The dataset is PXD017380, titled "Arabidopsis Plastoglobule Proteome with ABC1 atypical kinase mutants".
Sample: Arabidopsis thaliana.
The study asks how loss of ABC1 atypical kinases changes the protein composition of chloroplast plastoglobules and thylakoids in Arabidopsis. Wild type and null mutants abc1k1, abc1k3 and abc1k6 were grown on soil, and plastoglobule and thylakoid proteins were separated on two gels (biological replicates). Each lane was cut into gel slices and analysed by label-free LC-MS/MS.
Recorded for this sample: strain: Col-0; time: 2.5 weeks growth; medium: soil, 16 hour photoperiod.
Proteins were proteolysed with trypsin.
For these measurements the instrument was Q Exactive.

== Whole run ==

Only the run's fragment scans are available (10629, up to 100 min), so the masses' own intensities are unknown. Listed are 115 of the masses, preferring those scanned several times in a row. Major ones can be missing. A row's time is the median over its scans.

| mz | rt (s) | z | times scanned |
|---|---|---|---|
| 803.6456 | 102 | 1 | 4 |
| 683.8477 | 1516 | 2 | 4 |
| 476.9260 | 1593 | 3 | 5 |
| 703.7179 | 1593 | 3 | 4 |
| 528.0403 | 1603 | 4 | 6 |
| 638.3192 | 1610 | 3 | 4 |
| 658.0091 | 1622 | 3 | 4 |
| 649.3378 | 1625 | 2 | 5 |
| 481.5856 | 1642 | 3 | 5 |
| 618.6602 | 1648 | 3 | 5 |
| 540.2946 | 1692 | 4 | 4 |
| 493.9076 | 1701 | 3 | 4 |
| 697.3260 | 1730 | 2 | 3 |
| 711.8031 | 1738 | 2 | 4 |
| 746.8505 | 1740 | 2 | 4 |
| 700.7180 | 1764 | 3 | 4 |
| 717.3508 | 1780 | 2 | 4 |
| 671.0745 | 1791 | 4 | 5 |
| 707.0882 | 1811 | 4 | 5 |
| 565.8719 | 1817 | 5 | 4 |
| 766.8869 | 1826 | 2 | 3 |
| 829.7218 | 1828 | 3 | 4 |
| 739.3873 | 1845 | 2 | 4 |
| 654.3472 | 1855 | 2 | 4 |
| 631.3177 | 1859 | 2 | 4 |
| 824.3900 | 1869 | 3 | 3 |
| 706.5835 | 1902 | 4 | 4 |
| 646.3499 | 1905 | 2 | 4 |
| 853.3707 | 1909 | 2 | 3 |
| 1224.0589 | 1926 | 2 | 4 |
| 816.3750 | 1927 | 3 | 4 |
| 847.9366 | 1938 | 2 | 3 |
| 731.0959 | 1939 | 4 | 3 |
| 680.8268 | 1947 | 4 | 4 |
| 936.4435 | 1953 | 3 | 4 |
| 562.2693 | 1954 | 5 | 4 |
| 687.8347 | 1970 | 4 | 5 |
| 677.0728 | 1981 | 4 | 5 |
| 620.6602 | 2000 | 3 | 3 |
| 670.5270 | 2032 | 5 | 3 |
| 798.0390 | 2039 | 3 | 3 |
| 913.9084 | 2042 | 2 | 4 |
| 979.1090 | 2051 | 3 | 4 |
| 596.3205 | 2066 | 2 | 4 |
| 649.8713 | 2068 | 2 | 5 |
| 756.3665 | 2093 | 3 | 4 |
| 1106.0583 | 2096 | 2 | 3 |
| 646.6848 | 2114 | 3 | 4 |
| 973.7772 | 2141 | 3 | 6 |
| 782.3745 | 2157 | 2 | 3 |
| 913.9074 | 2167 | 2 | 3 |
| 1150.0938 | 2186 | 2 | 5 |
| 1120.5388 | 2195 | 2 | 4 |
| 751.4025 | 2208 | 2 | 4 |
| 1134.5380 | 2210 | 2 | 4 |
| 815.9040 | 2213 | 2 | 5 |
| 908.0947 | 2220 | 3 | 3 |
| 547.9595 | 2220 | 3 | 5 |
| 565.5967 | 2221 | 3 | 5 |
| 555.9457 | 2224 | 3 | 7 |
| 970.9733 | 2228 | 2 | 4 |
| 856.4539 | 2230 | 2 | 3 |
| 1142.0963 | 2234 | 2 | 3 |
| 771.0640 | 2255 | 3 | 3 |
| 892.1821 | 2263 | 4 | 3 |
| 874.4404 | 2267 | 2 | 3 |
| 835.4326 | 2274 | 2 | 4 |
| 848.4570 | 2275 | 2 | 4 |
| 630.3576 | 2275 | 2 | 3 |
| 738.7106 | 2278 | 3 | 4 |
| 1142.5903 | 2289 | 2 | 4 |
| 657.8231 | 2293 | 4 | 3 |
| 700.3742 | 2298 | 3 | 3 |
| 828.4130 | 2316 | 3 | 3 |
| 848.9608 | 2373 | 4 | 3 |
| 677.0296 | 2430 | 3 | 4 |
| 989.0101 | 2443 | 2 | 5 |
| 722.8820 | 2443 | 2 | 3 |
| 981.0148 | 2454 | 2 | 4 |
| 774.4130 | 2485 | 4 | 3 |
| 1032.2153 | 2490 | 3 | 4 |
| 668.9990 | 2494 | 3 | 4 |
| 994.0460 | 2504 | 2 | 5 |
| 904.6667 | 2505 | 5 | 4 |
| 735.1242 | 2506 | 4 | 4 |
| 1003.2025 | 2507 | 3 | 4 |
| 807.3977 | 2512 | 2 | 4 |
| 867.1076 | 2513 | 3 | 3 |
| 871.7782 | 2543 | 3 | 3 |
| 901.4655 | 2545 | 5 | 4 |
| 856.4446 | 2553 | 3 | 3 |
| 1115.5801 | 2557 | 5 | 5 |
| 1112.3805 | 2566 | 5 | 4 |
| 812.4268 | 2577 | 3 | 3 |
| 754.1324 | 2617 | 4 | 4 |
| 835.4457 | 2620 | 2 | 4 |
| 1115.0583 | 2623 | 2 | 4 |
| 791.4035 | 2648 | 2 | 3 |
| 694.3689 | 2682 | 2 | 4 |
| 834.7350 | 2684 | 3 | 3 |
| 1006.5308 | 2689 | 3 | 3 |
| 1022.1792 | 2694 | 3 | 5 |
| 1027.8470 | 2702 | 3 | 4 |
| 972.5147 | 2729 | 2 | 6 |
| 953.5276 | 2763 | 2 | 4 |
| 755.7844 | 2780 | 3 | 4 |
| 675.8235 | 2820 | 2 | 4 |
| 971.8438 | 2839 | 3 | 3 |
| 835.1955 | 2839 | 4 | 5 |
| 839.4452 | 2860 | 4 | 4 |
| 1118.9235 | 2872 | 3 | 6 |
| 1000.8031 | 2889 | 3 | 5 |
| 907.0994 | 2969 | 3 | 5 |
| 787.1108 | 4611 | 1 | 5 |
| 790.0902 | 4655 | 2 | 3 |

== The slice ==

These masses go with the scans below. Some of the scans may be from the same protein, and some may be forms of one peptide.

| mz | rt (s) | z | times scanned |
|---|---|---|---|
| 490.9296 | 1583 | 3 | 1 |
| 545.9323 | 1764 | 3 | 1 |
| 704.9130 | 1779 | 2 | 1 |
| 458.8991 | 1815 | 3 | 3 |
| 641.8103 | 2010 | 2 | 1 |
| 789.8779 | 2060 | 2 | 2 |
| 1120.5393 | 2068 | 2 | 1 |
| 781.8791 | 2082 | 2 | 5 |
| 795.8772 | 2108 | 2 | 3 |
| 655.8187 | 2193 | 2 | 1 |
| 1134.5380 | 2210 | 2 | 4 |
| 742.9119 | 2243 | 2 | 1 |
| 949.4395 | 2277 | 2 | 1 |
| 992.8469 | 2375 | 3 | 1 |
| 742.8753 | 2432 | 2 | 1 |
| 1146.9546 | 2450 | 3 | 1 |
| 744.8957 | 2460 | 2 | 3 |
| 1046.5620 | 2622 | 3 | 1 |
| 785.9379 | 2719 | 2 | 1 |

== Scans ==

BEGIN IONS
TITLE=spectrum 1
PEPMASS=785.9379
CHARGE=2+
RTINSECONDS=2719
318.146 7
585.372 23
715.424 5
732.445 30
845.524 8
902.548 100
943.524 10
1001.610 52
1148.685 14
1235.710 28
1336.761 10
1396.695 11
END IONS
Explained peaks: [(318.15, "b_3-18"), (585.37, "y_5"), (715.42, "y_6-17"), (732.45, "y_6"), (845.52, "y_7"), (902.55, "y_8"), (1001.61, "y_9"), (1148.69, "y_10"), (1235.71, "y_11"), (1336.76, "y_12")]
Putative peptide: AYTSFVGLFPLLSR
ID confidence: very high
Competing matches: none
From: Probable plastid-lipid-associated protein 1, chloroplastic (PAP1, O81439)

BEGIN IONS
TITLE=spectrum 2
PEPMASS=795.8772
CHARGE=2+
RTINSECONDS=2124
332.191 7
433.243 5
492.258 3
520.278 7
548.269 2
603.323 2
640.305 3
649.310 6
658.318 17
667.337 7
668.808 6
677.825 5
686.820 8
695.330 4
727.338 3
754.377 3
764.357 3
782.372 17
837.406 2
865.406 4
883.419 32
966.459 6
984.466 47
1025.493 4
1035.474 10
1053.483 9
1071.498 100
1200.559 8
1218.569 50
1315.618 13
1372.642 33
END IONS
Explained peaks: [(332.19, "y_3"), (433.24, "y_4"), (548.27, "y_5"), (649.31, "y_12-18^2"), (658.32, "y_12^2"), (677.83, "y_13-18^2"), (686.82, "y_13^2"), (695.33, "y_6"), (764.36, "y_7-18"), (782.37, "y_7"), (865.41, "y_8-18"), (883.42, "y_8"), (966.46, "y_9-18"), (984.47, "y_9"), (1053.48, "y_10-18"), (1071.50, "y_10"), (1200.56, "y_11-18"), (1218.57, "y_11"), (1315.62, "y_12"), (1372.64, "y_13")]
Putative peptide: FAGPFSTTSFS[Formyl]TNAK
ID confidence: low
Competing matches: FAGPFSTTS[Formyl]FSTNAK (very low)
From: Probable plastid-lipid-associated protein 1, chloroplastic (PAP1, O81439)

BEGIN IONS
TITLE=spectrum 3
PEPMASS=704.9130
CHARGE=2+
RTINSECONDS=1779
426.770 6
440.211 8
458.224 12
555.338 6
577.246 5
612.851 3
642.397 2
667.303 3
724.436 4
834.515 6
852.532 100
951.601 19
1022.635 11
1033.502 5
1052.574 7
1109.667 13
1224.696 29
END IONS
Explained peaks: [(426.77, "y_7^2"), (440.21, "b_5-18"), (458.22, "b_5"), (555.34, "y_10^2"), (612.85, "y_11^2"), (642.40, "y_5"), (834.52, "y_7-18"), (852.53, "y_7"), (951.60, "y_8"), (1022.64, "y_9"), (1052.57, "b_10"), (1109.67, "y_10"), (1224.70, "y_11")]
Putative peptide: ALDSAVPLREPLK
ID confidence: very high
Competing matches: none
From: Heterodimeric geranylgeranyl pyrophosphate synthase large subunit 1, chloroplastic (GGPPS1, P34802)

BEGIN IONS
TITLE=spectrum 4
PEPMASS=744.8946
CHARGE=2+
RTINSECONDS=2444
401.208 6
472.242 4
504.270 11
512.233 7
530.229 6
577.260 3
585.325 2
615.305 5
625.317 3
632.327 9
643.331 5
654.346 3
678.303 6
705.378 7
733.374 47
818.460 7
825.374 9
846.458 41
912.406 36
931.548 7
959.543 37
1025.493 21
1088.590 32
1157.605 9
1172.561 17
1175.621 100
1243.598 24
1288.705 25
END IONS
Explained peaks: [(401.21, "b_4"), (472.24, "TQLE internal"), (504.27, "y_4"), (512.23, "b_5-18"), (615.31, "y_5-17"), (625.32, "b_6-18"), (632.33, "y_5"), (643.33, "b_6"), (733.37, "y_6"), (846.46, "y_7"), (959.54, "y_8"), (1088.59, "y_9"), (1157.61, "y_10-18"), (1175.62, "y_10"), (1288.71, "y_11")]
Putative peptide: AEISELITQLES[Formyl]K
ID confidence: high
Competing matches: none
From: Probable plastid-lipid-associated protein 1, chloroplastic (PAP1, O81439)

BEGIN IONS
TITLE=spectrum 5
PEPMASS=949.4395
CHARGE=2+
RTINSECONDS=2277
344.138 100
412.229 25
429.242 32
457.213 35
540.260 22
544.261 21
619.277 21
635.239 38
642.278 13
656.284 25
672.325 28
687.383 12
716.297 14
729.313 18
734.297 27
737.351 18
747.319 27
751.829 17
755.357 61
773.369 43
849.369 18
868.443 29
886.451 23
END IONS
Explained peaks: [(544.26, "b_5"), (672.33, "b_6"), (755.36, "b_7-18"), (773.37, "b_7"), (868.44, "b_8-18"), (886.45, "b_8")]
Putative peptide: VDEISQTIDSDSFTVQN
ID confidence: high
Competing matches: none
From: Probable plastid-lipid-associated protein 1, chloroplastic (PAP1, O81439)

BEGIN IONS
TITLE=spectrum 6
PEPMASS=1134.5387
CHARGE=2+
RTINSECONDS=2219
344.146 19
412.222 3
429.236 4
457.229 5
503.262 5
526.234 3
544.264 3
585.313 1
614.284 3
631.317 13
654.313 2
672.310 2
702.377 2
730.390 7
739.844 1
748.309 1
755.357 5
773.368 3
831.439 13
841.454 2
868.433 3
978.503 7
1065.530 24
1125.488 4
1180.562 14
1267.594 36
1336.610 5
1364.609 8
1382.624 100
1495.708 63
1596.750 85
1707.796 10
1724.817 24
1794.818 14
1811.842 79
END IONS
Explained peaks: [(344.15, "b_3"), (429.24, "a_4"), (457.23, "b_4"), (503.26, "y_4"), (544.26, "b_5"), (614.28, "y_5-17"), (631.32, "y_5"), (654.31, "b_6-18"), (730.39, "y_6"), (739.84, "y_13-17^2"), (755.36, "b_7-18"), (773.37, "b_7"), (831.44, "y_7"), (868.43, "b_8-18"), (978.50, "y_8"), (1065.53, "y_9"), (1180.56, "y_10"), (1267.59, "y_11"), (1364.61, "y_12-18"), (1382.62, "y_12"), (1495.71, "y_13"), (1596.75, "y_14"), (1707.80, "y_15-17"), (1724.82, "y_15"), (1794.82, "y_16-17"), (1811.84, "y_16")]
Putative peptide: VDEISQTIDSDSFTVQNS[Formyl]VR
ID confidence: high
Competing matches: none
From: Probable plastid-lipid-associated protein 1, chloroplastic (PAP1, O81439)

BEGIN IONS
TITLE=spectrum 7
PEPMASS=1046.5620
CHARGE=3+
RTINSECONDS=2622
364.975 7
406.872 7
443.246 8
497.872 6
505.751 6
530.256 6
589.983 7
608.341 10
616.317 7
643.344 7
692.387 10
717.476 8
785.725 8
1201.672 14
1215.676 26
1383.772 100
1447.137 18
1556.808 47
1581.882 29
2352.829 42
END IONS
Explained peaks: [(530.26, "b_5"), (608.34, "y_11^2"), (692.39, "y_13^2"), (1215.68, "y_11"), (1383.77, "y_13"), (1556.81, "b_14"), (1581.88, "y_15")]
Putative peptide: AEISELITQLESKNPTPAPNEALFLLNGK
ID confidence: low
Competing matches: none
From: Probable plastid-lipid-associated protein 1, chloroplastic (PAP1, O81439), if the peptide is right

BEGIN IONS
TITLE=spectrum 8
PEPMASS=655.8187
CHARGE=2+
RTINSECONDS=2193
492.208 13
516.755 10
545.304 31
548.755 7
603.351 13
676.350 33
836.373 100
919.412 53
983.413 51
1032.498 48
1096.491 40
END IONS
Explained peaks: [(492.21, "y_8^2"), (516.76, "y_9-64^2"), (545.30, "y_5"), (548.76, "y_9^2"), (676.35, "y_6"), (836.37, "y_7"), (919.41, "y_8-64"), (983.41, "y_8"), (1032.50, "y_9-64"), (1096.49, "y_9")]
Putative peptide: TLLM[Oxidation]C[Carbamidomethyl]MGEALR
ID confidence: very high
Competing matches: none
From: Sedoheptulose-1,7-bisphosphatase, chloroplastic (At3g55800, P46283)

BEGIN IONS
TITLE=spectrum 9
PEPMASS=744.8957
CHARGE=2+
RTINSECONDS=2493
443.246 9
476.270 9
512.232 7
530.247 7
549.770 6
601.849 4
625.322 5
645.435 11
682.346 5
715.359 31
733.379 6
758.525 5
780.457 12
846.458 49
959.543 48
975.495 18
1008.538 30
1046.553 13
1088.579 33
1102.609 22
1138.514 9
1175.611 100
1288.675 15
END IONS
The same precursor as scan 4. A modification may sit on another residue here, which would move the fragments between the two sites. Recurring here: scan 4's y_6, y_7, y_8, y_9 and y_10.
Explained peaks: [(443.25, "ISEL internal"), (476.27, "y_4"), (512.23, "b_5-18"), (530.25, "b_5"), (625.32, "b_6-18"), (715.36, "y_6-18"), (733.38, "y_6"), (846.46, "y_7"), (959.54, "y_8"), (1088.58, "y_9"), (1175.61, "y_10"), (1288.68, "y_11")]
Putative peptide: AEISELIT[Formyl]QLESK
ID confidence: moderate
Competing matches: AEISELITQLES[Formyl]K (very low)
From: Probable plastid-lipid-associated protein 1, chloroplastic (PAP1, O81439)

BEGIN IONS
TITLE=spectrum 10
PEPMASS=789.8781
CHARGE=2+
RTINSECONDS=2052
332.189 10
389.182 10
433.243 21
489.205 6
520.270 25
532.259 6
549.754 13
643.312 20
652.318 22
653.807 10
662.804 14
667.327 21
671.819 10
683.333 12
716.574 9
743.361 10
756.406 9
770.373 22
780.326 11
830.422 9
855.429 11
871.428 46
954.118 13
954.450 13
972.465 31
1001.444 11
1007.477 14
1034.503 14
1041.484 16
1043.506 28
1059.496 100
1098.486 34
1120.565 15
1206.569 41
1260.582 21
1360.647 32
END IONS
Explained peaks: no assignments
Putative peptide: unidentified

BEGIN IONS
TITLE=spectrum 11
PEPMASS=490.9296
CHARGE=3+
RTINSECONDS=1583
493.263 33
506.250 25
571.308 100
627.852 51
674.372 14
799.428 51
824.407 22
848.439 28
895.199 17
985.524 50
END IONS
Explained peaks: [(493.26, "y_8^2"), (506.25, "HRPD internal"), (571.31, "y_10^2"), (627.85, "y_11^2"), (799.43, "y_6"), (985.52, "y_8")]
Putative peptide: SEIGVSVHRPDFK
ID confidence: high
Competing matches: none
From: Probable plastid-lipid-associated protein 1, chloroplastic (PAP1, O81439)

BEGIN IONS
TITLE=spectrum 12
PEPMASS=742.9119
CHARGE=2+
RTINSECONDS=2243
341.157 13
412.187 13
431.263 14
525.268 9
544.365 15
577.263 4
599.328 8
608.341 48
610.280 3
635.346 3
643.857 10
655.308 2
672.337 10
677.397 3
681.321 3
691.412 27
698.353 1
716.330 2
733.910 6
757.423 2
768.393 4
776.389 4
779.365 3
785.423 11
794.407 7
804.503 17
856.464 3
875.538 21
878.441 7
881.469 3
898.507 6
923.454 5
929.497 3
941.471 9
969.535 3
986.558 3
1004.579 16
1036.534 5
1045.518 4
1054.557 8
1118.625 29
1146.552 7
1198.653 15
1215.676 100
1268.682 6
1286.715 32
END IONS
Explained peaks: [(412.19, "APNE internal"), (431.26, "y_4"), (525.27, "PNEAL internal"), (608.34, "y_11^2"), (610.28, "b_6"), (635.35, "y_12-17^2"), (643.86, "y_12^2"), (672.34, "PNEALF internal"), (681.32, "b_7"), (691.41, "y_6"), (733.91, "precursor-18^2"), (776.39, "b_8-18"), (794.41, "b_8"), (804.50, "y_7"), (875.54, "y_8"), (923.45, "b_9-18"), (941.47, "b_9"), (986.56, "y_9-18"), (1004.58, "y_9"), (1054.56, "b_10"), (1118.63, "y_10"), (1198.65, "y_11-17"), (1215.68, "y_11"), (1286.72, "y_12")]
Putative peptide: TPAPNEALFLLNGK
ID confidence: very high
Competing matches: none
From: Probable plastid-lipid-associated protein 1, chloroplastic (PAP1, O81439)

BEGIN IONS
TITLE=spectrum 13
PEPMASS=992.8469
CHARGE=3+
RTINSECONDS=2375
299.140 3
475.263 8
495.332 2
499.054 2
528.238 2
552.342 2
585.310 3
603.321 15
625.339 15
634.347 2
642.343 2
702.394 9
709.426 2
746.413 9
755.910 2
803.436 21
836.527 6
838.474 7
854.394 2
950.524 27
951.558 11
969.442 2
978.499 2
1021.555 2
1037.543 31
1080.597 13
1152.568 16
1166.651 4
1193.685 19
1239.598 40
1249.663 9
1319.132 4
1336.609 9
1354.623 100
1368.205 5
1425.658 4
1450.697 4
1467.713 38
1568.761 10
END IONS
Explained peaks: [(475.26, "y_4"), (495.33, "PLVK[Carbamidomethyl] internal"), (552.34, "b_5"), (585.31, "y_5-18"), (603.32, "y_5"), (702.39, "y_6"), (709.43, "PLVK[Carbamidomethyl]VD internal"), (746.41, "b_13-18^2"), (803.44, "y_7"), (836.53, "b_7"), (951.56, "b_8"), (1037.54, "y_9"), (1080.60, "b_9"), (1152.57, "y_10"), (1193.69, "b_10"), (1239.60, "y_11"), (1336.61, "y_12-18"), (1354.62, "y_12"), (1450.70, "y_13-17"), (1467.71, "y_13"), (1568.76, "y_14")]
Putative peptide: IEPLVK[Carbamidomethyl]VDEISQTIDSDSFTVQNSVR
ID confidence: moderate
Competing matches: none
From: Probable plastid-lipid-associated protein 1, chloroplastic (PAP1, O81439), if the peptide is right

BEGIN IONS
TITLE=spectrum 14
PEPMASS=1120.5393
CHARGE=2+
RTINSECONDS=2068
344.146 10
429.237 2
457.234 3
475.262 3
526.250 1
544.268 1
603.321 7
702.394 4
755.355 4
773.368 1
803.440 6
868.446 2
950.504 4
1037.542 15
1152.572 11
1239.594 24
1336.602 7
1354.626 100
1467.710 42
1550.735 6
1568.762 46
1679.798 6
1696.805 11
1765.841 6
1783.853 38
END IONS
Compared with scan 6, this peptide measures about 28.00 Da lighter. Shared peaks include that scan's b_3, b_4, b_5 and b_7. Shifted by that mass: that scan's y_4 to 475.26, y_5 to 603.32, y_6 to 702.39, y_7 to 803.44, y_8 to 950.50.
Explained peaks: [(344.15, "b_3"), (429.24, "a_4"), (457.23, "b_4"), (475.26, "y_4"), (526.25, "b_5-18"), (544.27, "b_5"), (603.32, "y_5"), (702.39, "y_6"), (755.36, "b_7-18"), (773.37, "b_7"), (803.44, "y_7"), (868.45, "b_8-18"), (950.50, "y_8"), (1037.54, "y_9"), (1152.57, "y_10"), (1239.59, "y_11"), (1336.60, "y_12-18"), (1354.63, "y_12"), (1467.71, "y_13"), (1550.74, "y_14-18"), (1568.76, "y_14"), (1679.80, "y_15-17"), (1696.81, "y_15"), (1765.84, "b_16"), (1783.85, "y_16")]
Putative peptide: VDEISQTIDSDSFTVQNSVR
ID confidence: very high
Competing matches: none
From: Probable plastid-lipid-associated protein 1, chloroplastic (PAP1, O81439)

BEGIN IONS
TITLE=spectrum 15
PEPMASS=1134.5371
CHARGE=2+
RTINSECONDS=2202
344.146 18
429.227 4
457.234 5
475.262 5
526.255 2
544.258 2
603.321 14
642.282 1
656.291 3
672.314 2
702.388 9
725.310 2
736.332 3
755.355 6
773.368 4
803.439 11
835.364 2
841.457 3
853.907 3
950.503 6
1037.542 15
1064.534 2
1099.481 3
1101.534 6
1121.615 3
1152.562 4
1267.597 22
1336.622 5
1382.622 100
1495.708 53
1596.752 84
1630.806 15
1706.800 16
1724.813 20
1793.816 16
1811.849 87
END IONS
Same precursor as scan 6 and at about the same time. A modification may sit on another residue here, which would move the fragments between the two sites. Recurring here: that scan's b_5, b_7, y_11, y_12, y_13, y_14, y_15 and y_16.
Explained peaks: [(344.15, "b_3"), (457.23, "b_4"), (475.26, "y_4"), (526.26, "b_5-18"), (544.26, "b_5"), (603.32, "y_5"), (672.31, "b_6"), (702.39, "y_6"), (755.36, "b_7-18"), (773.37, "b_7"), (803.44, "y_7"), (853.91, "y_15-18^2"), (950.50, "y_8"), (1037.54, "y_9"), (1099.48, "b_10-17"), (1152.56, "y_10"), (1267.60, "y_11"), (1382.62, "y_12"), (1495.71, "y_13"), (1596.75, "y_14"), (1706.80, "y_15-18"), (1724.81, "y_15"), (1793.82, "b_16"), (1811.85, "y_16")]
Putative peptide: VDEISQTIDS[Formyl]DSFTVQNSVR
ID confidence: high
Competing matches: none
From: Probable plastid-lipid-associated protein 1, chloroplastic (PAP1, O81439)

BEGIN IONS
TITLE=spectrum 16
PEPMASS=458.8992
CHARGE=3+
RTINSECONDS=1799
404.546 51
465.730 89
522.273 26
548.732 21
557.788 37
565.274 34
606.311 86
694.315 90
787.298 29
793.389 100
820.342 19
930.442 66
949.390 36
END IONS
Explained peaks: [(404.55, "y_10^3"), (465.73, "y_7^2"), (522.27, "y_8^2"), (557.79, "y_9^2"), (565.27, "y_4"), (606.31, "y_10^2"), (694.32, "y_5"), (793.39, "y_6"), (930.44, "y_7")]
Putative peptide: YPALHVEENFR
ID confidence: very high
Competing matches: none
From: Porphobilinogen deaminase, chloroplastic (HEMC, Q43316)

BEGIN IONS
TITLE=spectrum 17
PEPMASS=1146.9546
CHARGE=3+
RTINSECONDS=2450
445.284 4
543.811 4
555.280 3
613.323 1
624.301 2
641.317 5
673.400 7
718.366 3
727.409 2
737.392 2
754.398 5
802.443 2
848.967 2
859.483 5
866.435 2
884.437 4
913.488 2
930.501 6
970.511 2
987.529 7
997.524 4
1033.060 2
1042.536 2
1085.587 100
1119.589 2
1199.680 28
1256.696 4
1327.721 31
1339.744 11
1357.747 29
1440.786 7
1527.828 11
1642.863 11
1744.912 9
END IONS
Explained peaks: [(445.28, "y_4"), (543.81, "b_9^2"), (555.28, "PQLTD internal"), (641.32, "PESVEV internal"), (673.40, "b_5"), (802.44, "b_6"), (859.48, "y_8"), (913.49, "b_7-17"), (930.50, "b_7"), (970.51, "b_8-17"), (987.53, "b_8"), (1085.59, "y_10"), (1199.68, "b_10"), (1256.70, "b_11"), (1327.72, "y_12"), (1339.74, "b_12-18"), (1357.75, "b_12"), (1440.79, "y_13"), (1527.83, "y_14"), (1642.86, "y_15")]
Putative peptide: VQIK[Carbamidomethyl]FEQGVIGTPQLTDSIEIPESVEVLGQK
ID confidence: very low
Competing matches: [Carbamidomethyl]-VQIKFEQGVIGTPQLTDSIEIPESVEVLGQK (very low); VQIKFE[Carbamidomethyl]QGVIGTPQLTDSIEIPESVEVLGQK (very low)
From: Probable plastid-lipid-associated protein 1, chloroplastic (PAP1, O81439), if the peptide is right

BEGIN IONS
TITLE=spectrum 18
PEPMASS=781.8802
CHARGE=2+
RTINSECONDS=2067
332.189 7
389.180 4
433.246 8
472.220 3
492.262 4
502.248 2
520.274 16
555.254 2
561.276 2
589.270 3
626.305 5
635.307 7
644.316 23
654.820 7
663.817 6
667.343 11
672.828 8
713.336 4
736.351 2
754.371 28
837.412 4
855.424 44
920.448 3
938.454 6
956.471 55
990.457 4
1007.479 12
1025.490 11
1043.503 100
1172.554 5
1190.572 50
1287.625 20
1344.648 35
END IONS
Explained peaks: [(389.18, "GPFS internal"), (433.25, "y_4"), (502.25, "b_5-18"), (520.27, "y_5"), (635.31, "y_12-18^2"), (644.32, "y_12^2"), (663.82, "y_13-18^2"), (667.34, "y_6"), (672.83, "y_13^2"), (754.37, "y_7"), (837.41, "y_8-18"), (855.42, "y_8"), (938.45, "y_9-18"), (956.47, "y_9"), (1172.55, "y_11-18"), (1190.57, "y_11"), (1287.63, "y_12"), (1344.65, "y_13")]
Putative peptide: FAGPFSTTSFSTNAK
ID confidence: very high
Competing matches: none
From: Probable plastid-lipid-associated protein 1, chloroplastic (PAP1, O81439)

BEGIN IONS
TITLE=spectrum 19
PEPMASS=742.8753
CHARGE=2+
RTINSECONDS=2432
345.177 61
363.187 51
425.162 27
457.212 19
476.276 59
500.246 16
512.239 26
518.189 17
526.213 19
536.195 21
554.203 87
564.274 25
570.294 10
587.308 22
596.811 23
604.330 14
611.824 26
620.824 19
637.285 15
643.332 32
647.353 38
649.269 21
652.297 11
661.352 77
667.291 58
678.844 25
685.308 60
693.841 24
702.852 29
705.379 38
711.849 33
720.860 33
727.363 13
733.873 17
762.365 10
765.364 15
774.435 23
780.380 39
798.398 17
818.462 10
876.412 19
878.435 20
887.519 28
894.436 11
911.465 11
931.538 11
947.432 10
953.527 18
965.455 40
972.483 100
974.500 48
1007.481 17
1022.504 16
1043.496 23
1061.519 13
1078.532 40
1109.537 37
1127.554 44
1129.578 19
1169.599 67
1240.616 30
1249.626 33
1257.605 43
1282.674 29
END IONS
Explained peaks: [(345.18, "y_3-18"), (363.19, "y_3"), (425.16, "b_4"), (476.28, "y_4"), (526.21, "a_5"), (536.20, "b_5-18"), (554.20, "b_5"), (587.31, "y_5-17"), (604.33, "y_5"), (667.29, "b_6"), (705.38, "y_6"), (733.87, "precursor-18^2"), (762.37, "b_7-18"), (780.38, "b_7"), (818.46, "y_7"), (931.54, "y_8")]
Putative peptide: AEISELITQLESK with an aluminium ion in place of three protons (+23.958 Da); the site is not settled
ID confidence: high
Competing matches: none
From: Probable plastid-lipid-associated protein 1, chloroplastic (PAP1, O81439)

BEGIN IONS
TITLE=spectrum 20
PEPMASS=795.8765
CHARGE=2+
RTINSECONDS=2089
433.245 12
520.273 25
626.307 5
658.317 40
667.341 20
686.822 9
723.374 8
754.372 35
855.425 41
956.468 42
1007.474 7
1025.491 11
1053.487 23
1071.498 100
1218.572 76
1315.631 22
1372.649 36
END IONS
Against scan 18, the neutral mass is about 27.99 Da heavier. The peaks in common include scan 18's y_4, y_5, y_6, y_7, y_8 and y_9. Shifted by that mass, divided by the ion's charge: that scan's y_11 to 1218.57, y_12 to 1315.63, y_12^2 to 658.32, y_13 to 1372.65, y_13^2 to 686.82.
Explained peaks: [(433.25, "y_4"), (520.27, "y_5"), (658.32, "y_12^2"), (667.34, "y_6"), (686.82, "y_13^2"), (754.37, "y_7"), (855.43, "y_8"), (956.47, "y_9"), (1053.49, "b_10-18"), (1071.50, "b_10"), (1218.57, "y_11"), (1315.63, "y_12"), (1372.65, "y_13")]
Putative peptide: FAGPFS[Formyl]TTSFSTNAK
ID confidence: high
Competing matches: none
From: Probable plastid-lipid-associated protein 1, chloroplastic (PAP1, O81439)

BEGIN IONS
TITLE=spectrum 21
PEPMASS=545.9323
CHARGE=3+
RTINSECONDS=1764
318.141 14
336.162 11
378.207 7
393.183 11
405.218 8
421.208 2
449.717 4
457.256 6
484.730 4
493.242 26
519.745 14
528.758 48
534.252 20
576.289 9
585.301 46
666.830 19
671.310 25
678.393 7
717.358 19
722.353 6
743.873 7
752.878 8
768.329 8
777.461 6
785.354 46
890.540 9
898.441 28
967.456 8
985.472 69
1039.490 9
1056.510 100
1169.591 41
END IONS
Explained peaks: [(336.16, "y_5^2"), (378.21, "TYL internal"), (393.18, "y_6^2"), (449.72, "y_7^2"), (484.73, "y_8-17^2"), (493.24, "y_8^2"), (519.75, "y_9-18^2"), (528.76, "y_9^2"), (534.25, "y_4"), (576.29, "y_10-18^2"), (585.30, "y_10^2"), (666.83, "y_11^2"), (671.31, "y_5"), (717.36, "y_12^2"), (743.87, "y_13-18^2"), (752.88, "y_13^2"), (768.33, "y_6-17"), (785.35, "y_6"), (898.44, "y_7"), (967.46, "y_8-18"), (985.47, "y_8"), (1039.49, "y_9-17"), (1056.51, "y_9"), (1169.59, "y_10")]
Putative peptide: MATYLASLNHEETR
ID confidence: very high
Competing matches: none
From: Porphobilinogen deaminase, chloroplastic (HEMC, Q43316)

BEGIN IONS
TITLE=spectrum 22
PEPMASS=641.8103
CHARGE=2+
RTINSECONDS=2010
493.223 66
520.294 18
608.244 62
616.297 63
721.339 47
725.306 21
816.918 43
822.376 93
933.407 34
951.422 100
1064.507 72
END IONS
Explained peaks: [(493.22, "y_4"), (608.24, "y_5"), (721.34, "y_6"), (822.38, "y_7"), (933.41, "y_8-18"), (951.42, "y_8"), (1064.51, "y_9")]
Putative peptide: AFLETLDGSC[Carbamidomethyl]R[Methyl]
ID confidence: moderate
Competing matches: AFLETLD[Methyl]GSC[Carbamidomethyl]R (very low)
From: Porphobilinogen deaminase, chloroplastic (HEMC, Q43316)

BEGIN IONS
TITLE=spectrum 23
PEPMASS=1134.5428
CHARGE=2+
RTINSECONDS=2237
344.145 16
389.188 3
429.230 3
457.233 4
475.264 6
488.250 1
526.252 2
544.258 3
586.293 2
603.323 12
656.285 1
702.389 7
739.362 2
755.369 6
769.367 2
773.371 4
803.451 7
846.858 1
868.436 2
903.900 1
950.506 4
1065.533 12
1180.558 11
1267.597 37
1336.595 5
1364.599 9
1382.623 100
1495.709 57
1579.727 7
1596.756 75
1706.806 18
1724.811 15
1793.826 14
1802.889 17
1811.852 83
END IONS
The same precursor as scan 6 and at about the same time. A modification may sit on another residue here, which would move the fragments between the two sites. The peaks in common include scan 6's y_9, y_10, y_11, y_12, y_13, y_14, y_15 and y_16.
Explained peaks: [(344.15, "b_3"), (457.23, "b_4"), (475.26, "y_4"), (526.25, "b_5-18"), (544.26, "b_5"), (586.29, "y_5-17"), (603.32, "y_5"), (702.39, "y_6"), (739.36, "y_13-18^2"), (755.37, "b_7-18"), (773.37, "b_7"), (803.45, "y_7"), (868.44, "b_8-18"), (950.51, "y_8"), (1065.53, "y_9"), (1180.56, "y_10"), (1267.60, "y_11"), (1364.60, "y_12-18"), (1382.62, "y_12"), (1495.71, "y_13"), (1579.73, "y_14-17"), (1596.76, "y_14"), (1706.81, "y_15-18"), (1724.81, "y_15"), (1793.83, "b_16"), (1811.85, "y_16")]
Putative peptide: VDEISQTIDSDS[Formyl]FTVQNSVR
ID confidence: high
Competing matches: none
From: Probable plastid-lipid-associated protein 1, chloroplastic (PAP1, O81439)

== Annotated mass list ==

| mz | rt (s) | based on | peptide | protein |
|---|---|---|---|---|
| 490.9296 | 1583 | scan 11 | SEIGVSVHRPDFK | PAP1 |
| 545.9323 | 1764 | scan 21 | MATYLASLNHEETR | HEMC |
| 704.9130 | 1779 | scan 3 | ALDSAVPLREPLK | GGPPS1 |
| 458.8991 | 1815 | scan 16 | YPALHVEENFR | HEMC |
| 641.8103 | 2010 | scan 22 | AFLETLDGSC[Carbamidomethyl]R[Methyl] (site uncertain) | HEMC |
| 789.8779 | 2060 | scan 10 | unlabelled | - |
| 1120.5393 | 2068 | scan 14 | VDEISQTIDSDSFTVQNSVR | PAP1 |
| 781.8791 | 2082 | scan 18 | FAGPFSTTSFSTNAK | PAP1 |
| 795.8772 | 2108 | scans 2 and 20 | FAGPFS[Formyl]TTSFSTNAK | PAP1 |
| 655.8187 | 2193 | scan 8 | TLLM[Oxidation]C[Carbamidomethyl]MGEALR | At3g55800 |
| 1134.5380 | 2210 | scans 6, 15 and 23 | VDEISQTIDS[Formyl]DSFTVQNSVR | PAP1 |
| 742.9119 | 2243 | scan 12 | TPAPNEALFLLNGK | PAP1 |
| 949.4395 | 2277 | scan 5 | VDEISQTIDSDSFTVQN | PAP1 |
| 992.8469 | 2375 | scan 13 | IEPLVK[Carbamidomethyl]VDEISQTIDSDSFTVQNSVR (uncertain) | PAP1, if the peptide is right |
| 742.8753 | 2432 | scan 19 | AEISELITQLESK and an aluminium ion in place of three protons (+23.958 Da), position not fixed by the fragments | PAP1 |
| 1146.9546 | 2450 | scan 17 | VQIK[Carbamidomethyl]FEQGVIGTPQLTDSIEIPESVEVLGQK (only a guess) | PAP1, if the peptide is right |
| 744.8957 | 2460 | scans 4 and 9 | AEISELITQLES[Formyl]K | PAP1 |
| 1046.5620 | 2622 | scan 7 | AEISELITQLESKNPTPAPNEALFLLNGK (uncertain) | PAP1, if the peptide is right |
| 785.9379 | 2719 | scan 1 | AYTSFVGLFPLLSR | PAP1 |

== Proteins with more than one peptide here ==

- Scans 1, 2, 4, 5, 6, 9, 11, 12, 14, 15, 18, 19, 20 and 23: 7 peptides of Probable plastid-lipid-associated protein 1, chloroplastic (PAP1, O81439). These scans cover residues 41-53, 117-129, 132-145, 149-162 and 170-204 of its 318 residues. Scans 7, 13 and 17 may belong here too.
- Scans 16, 21 and 22: 3 peptides of Porphobilinogen deaminase, chloroplastic (HEMC, Q43316). These scans cover residues 213-223, 286-299 and 307-317 of its 382 residues.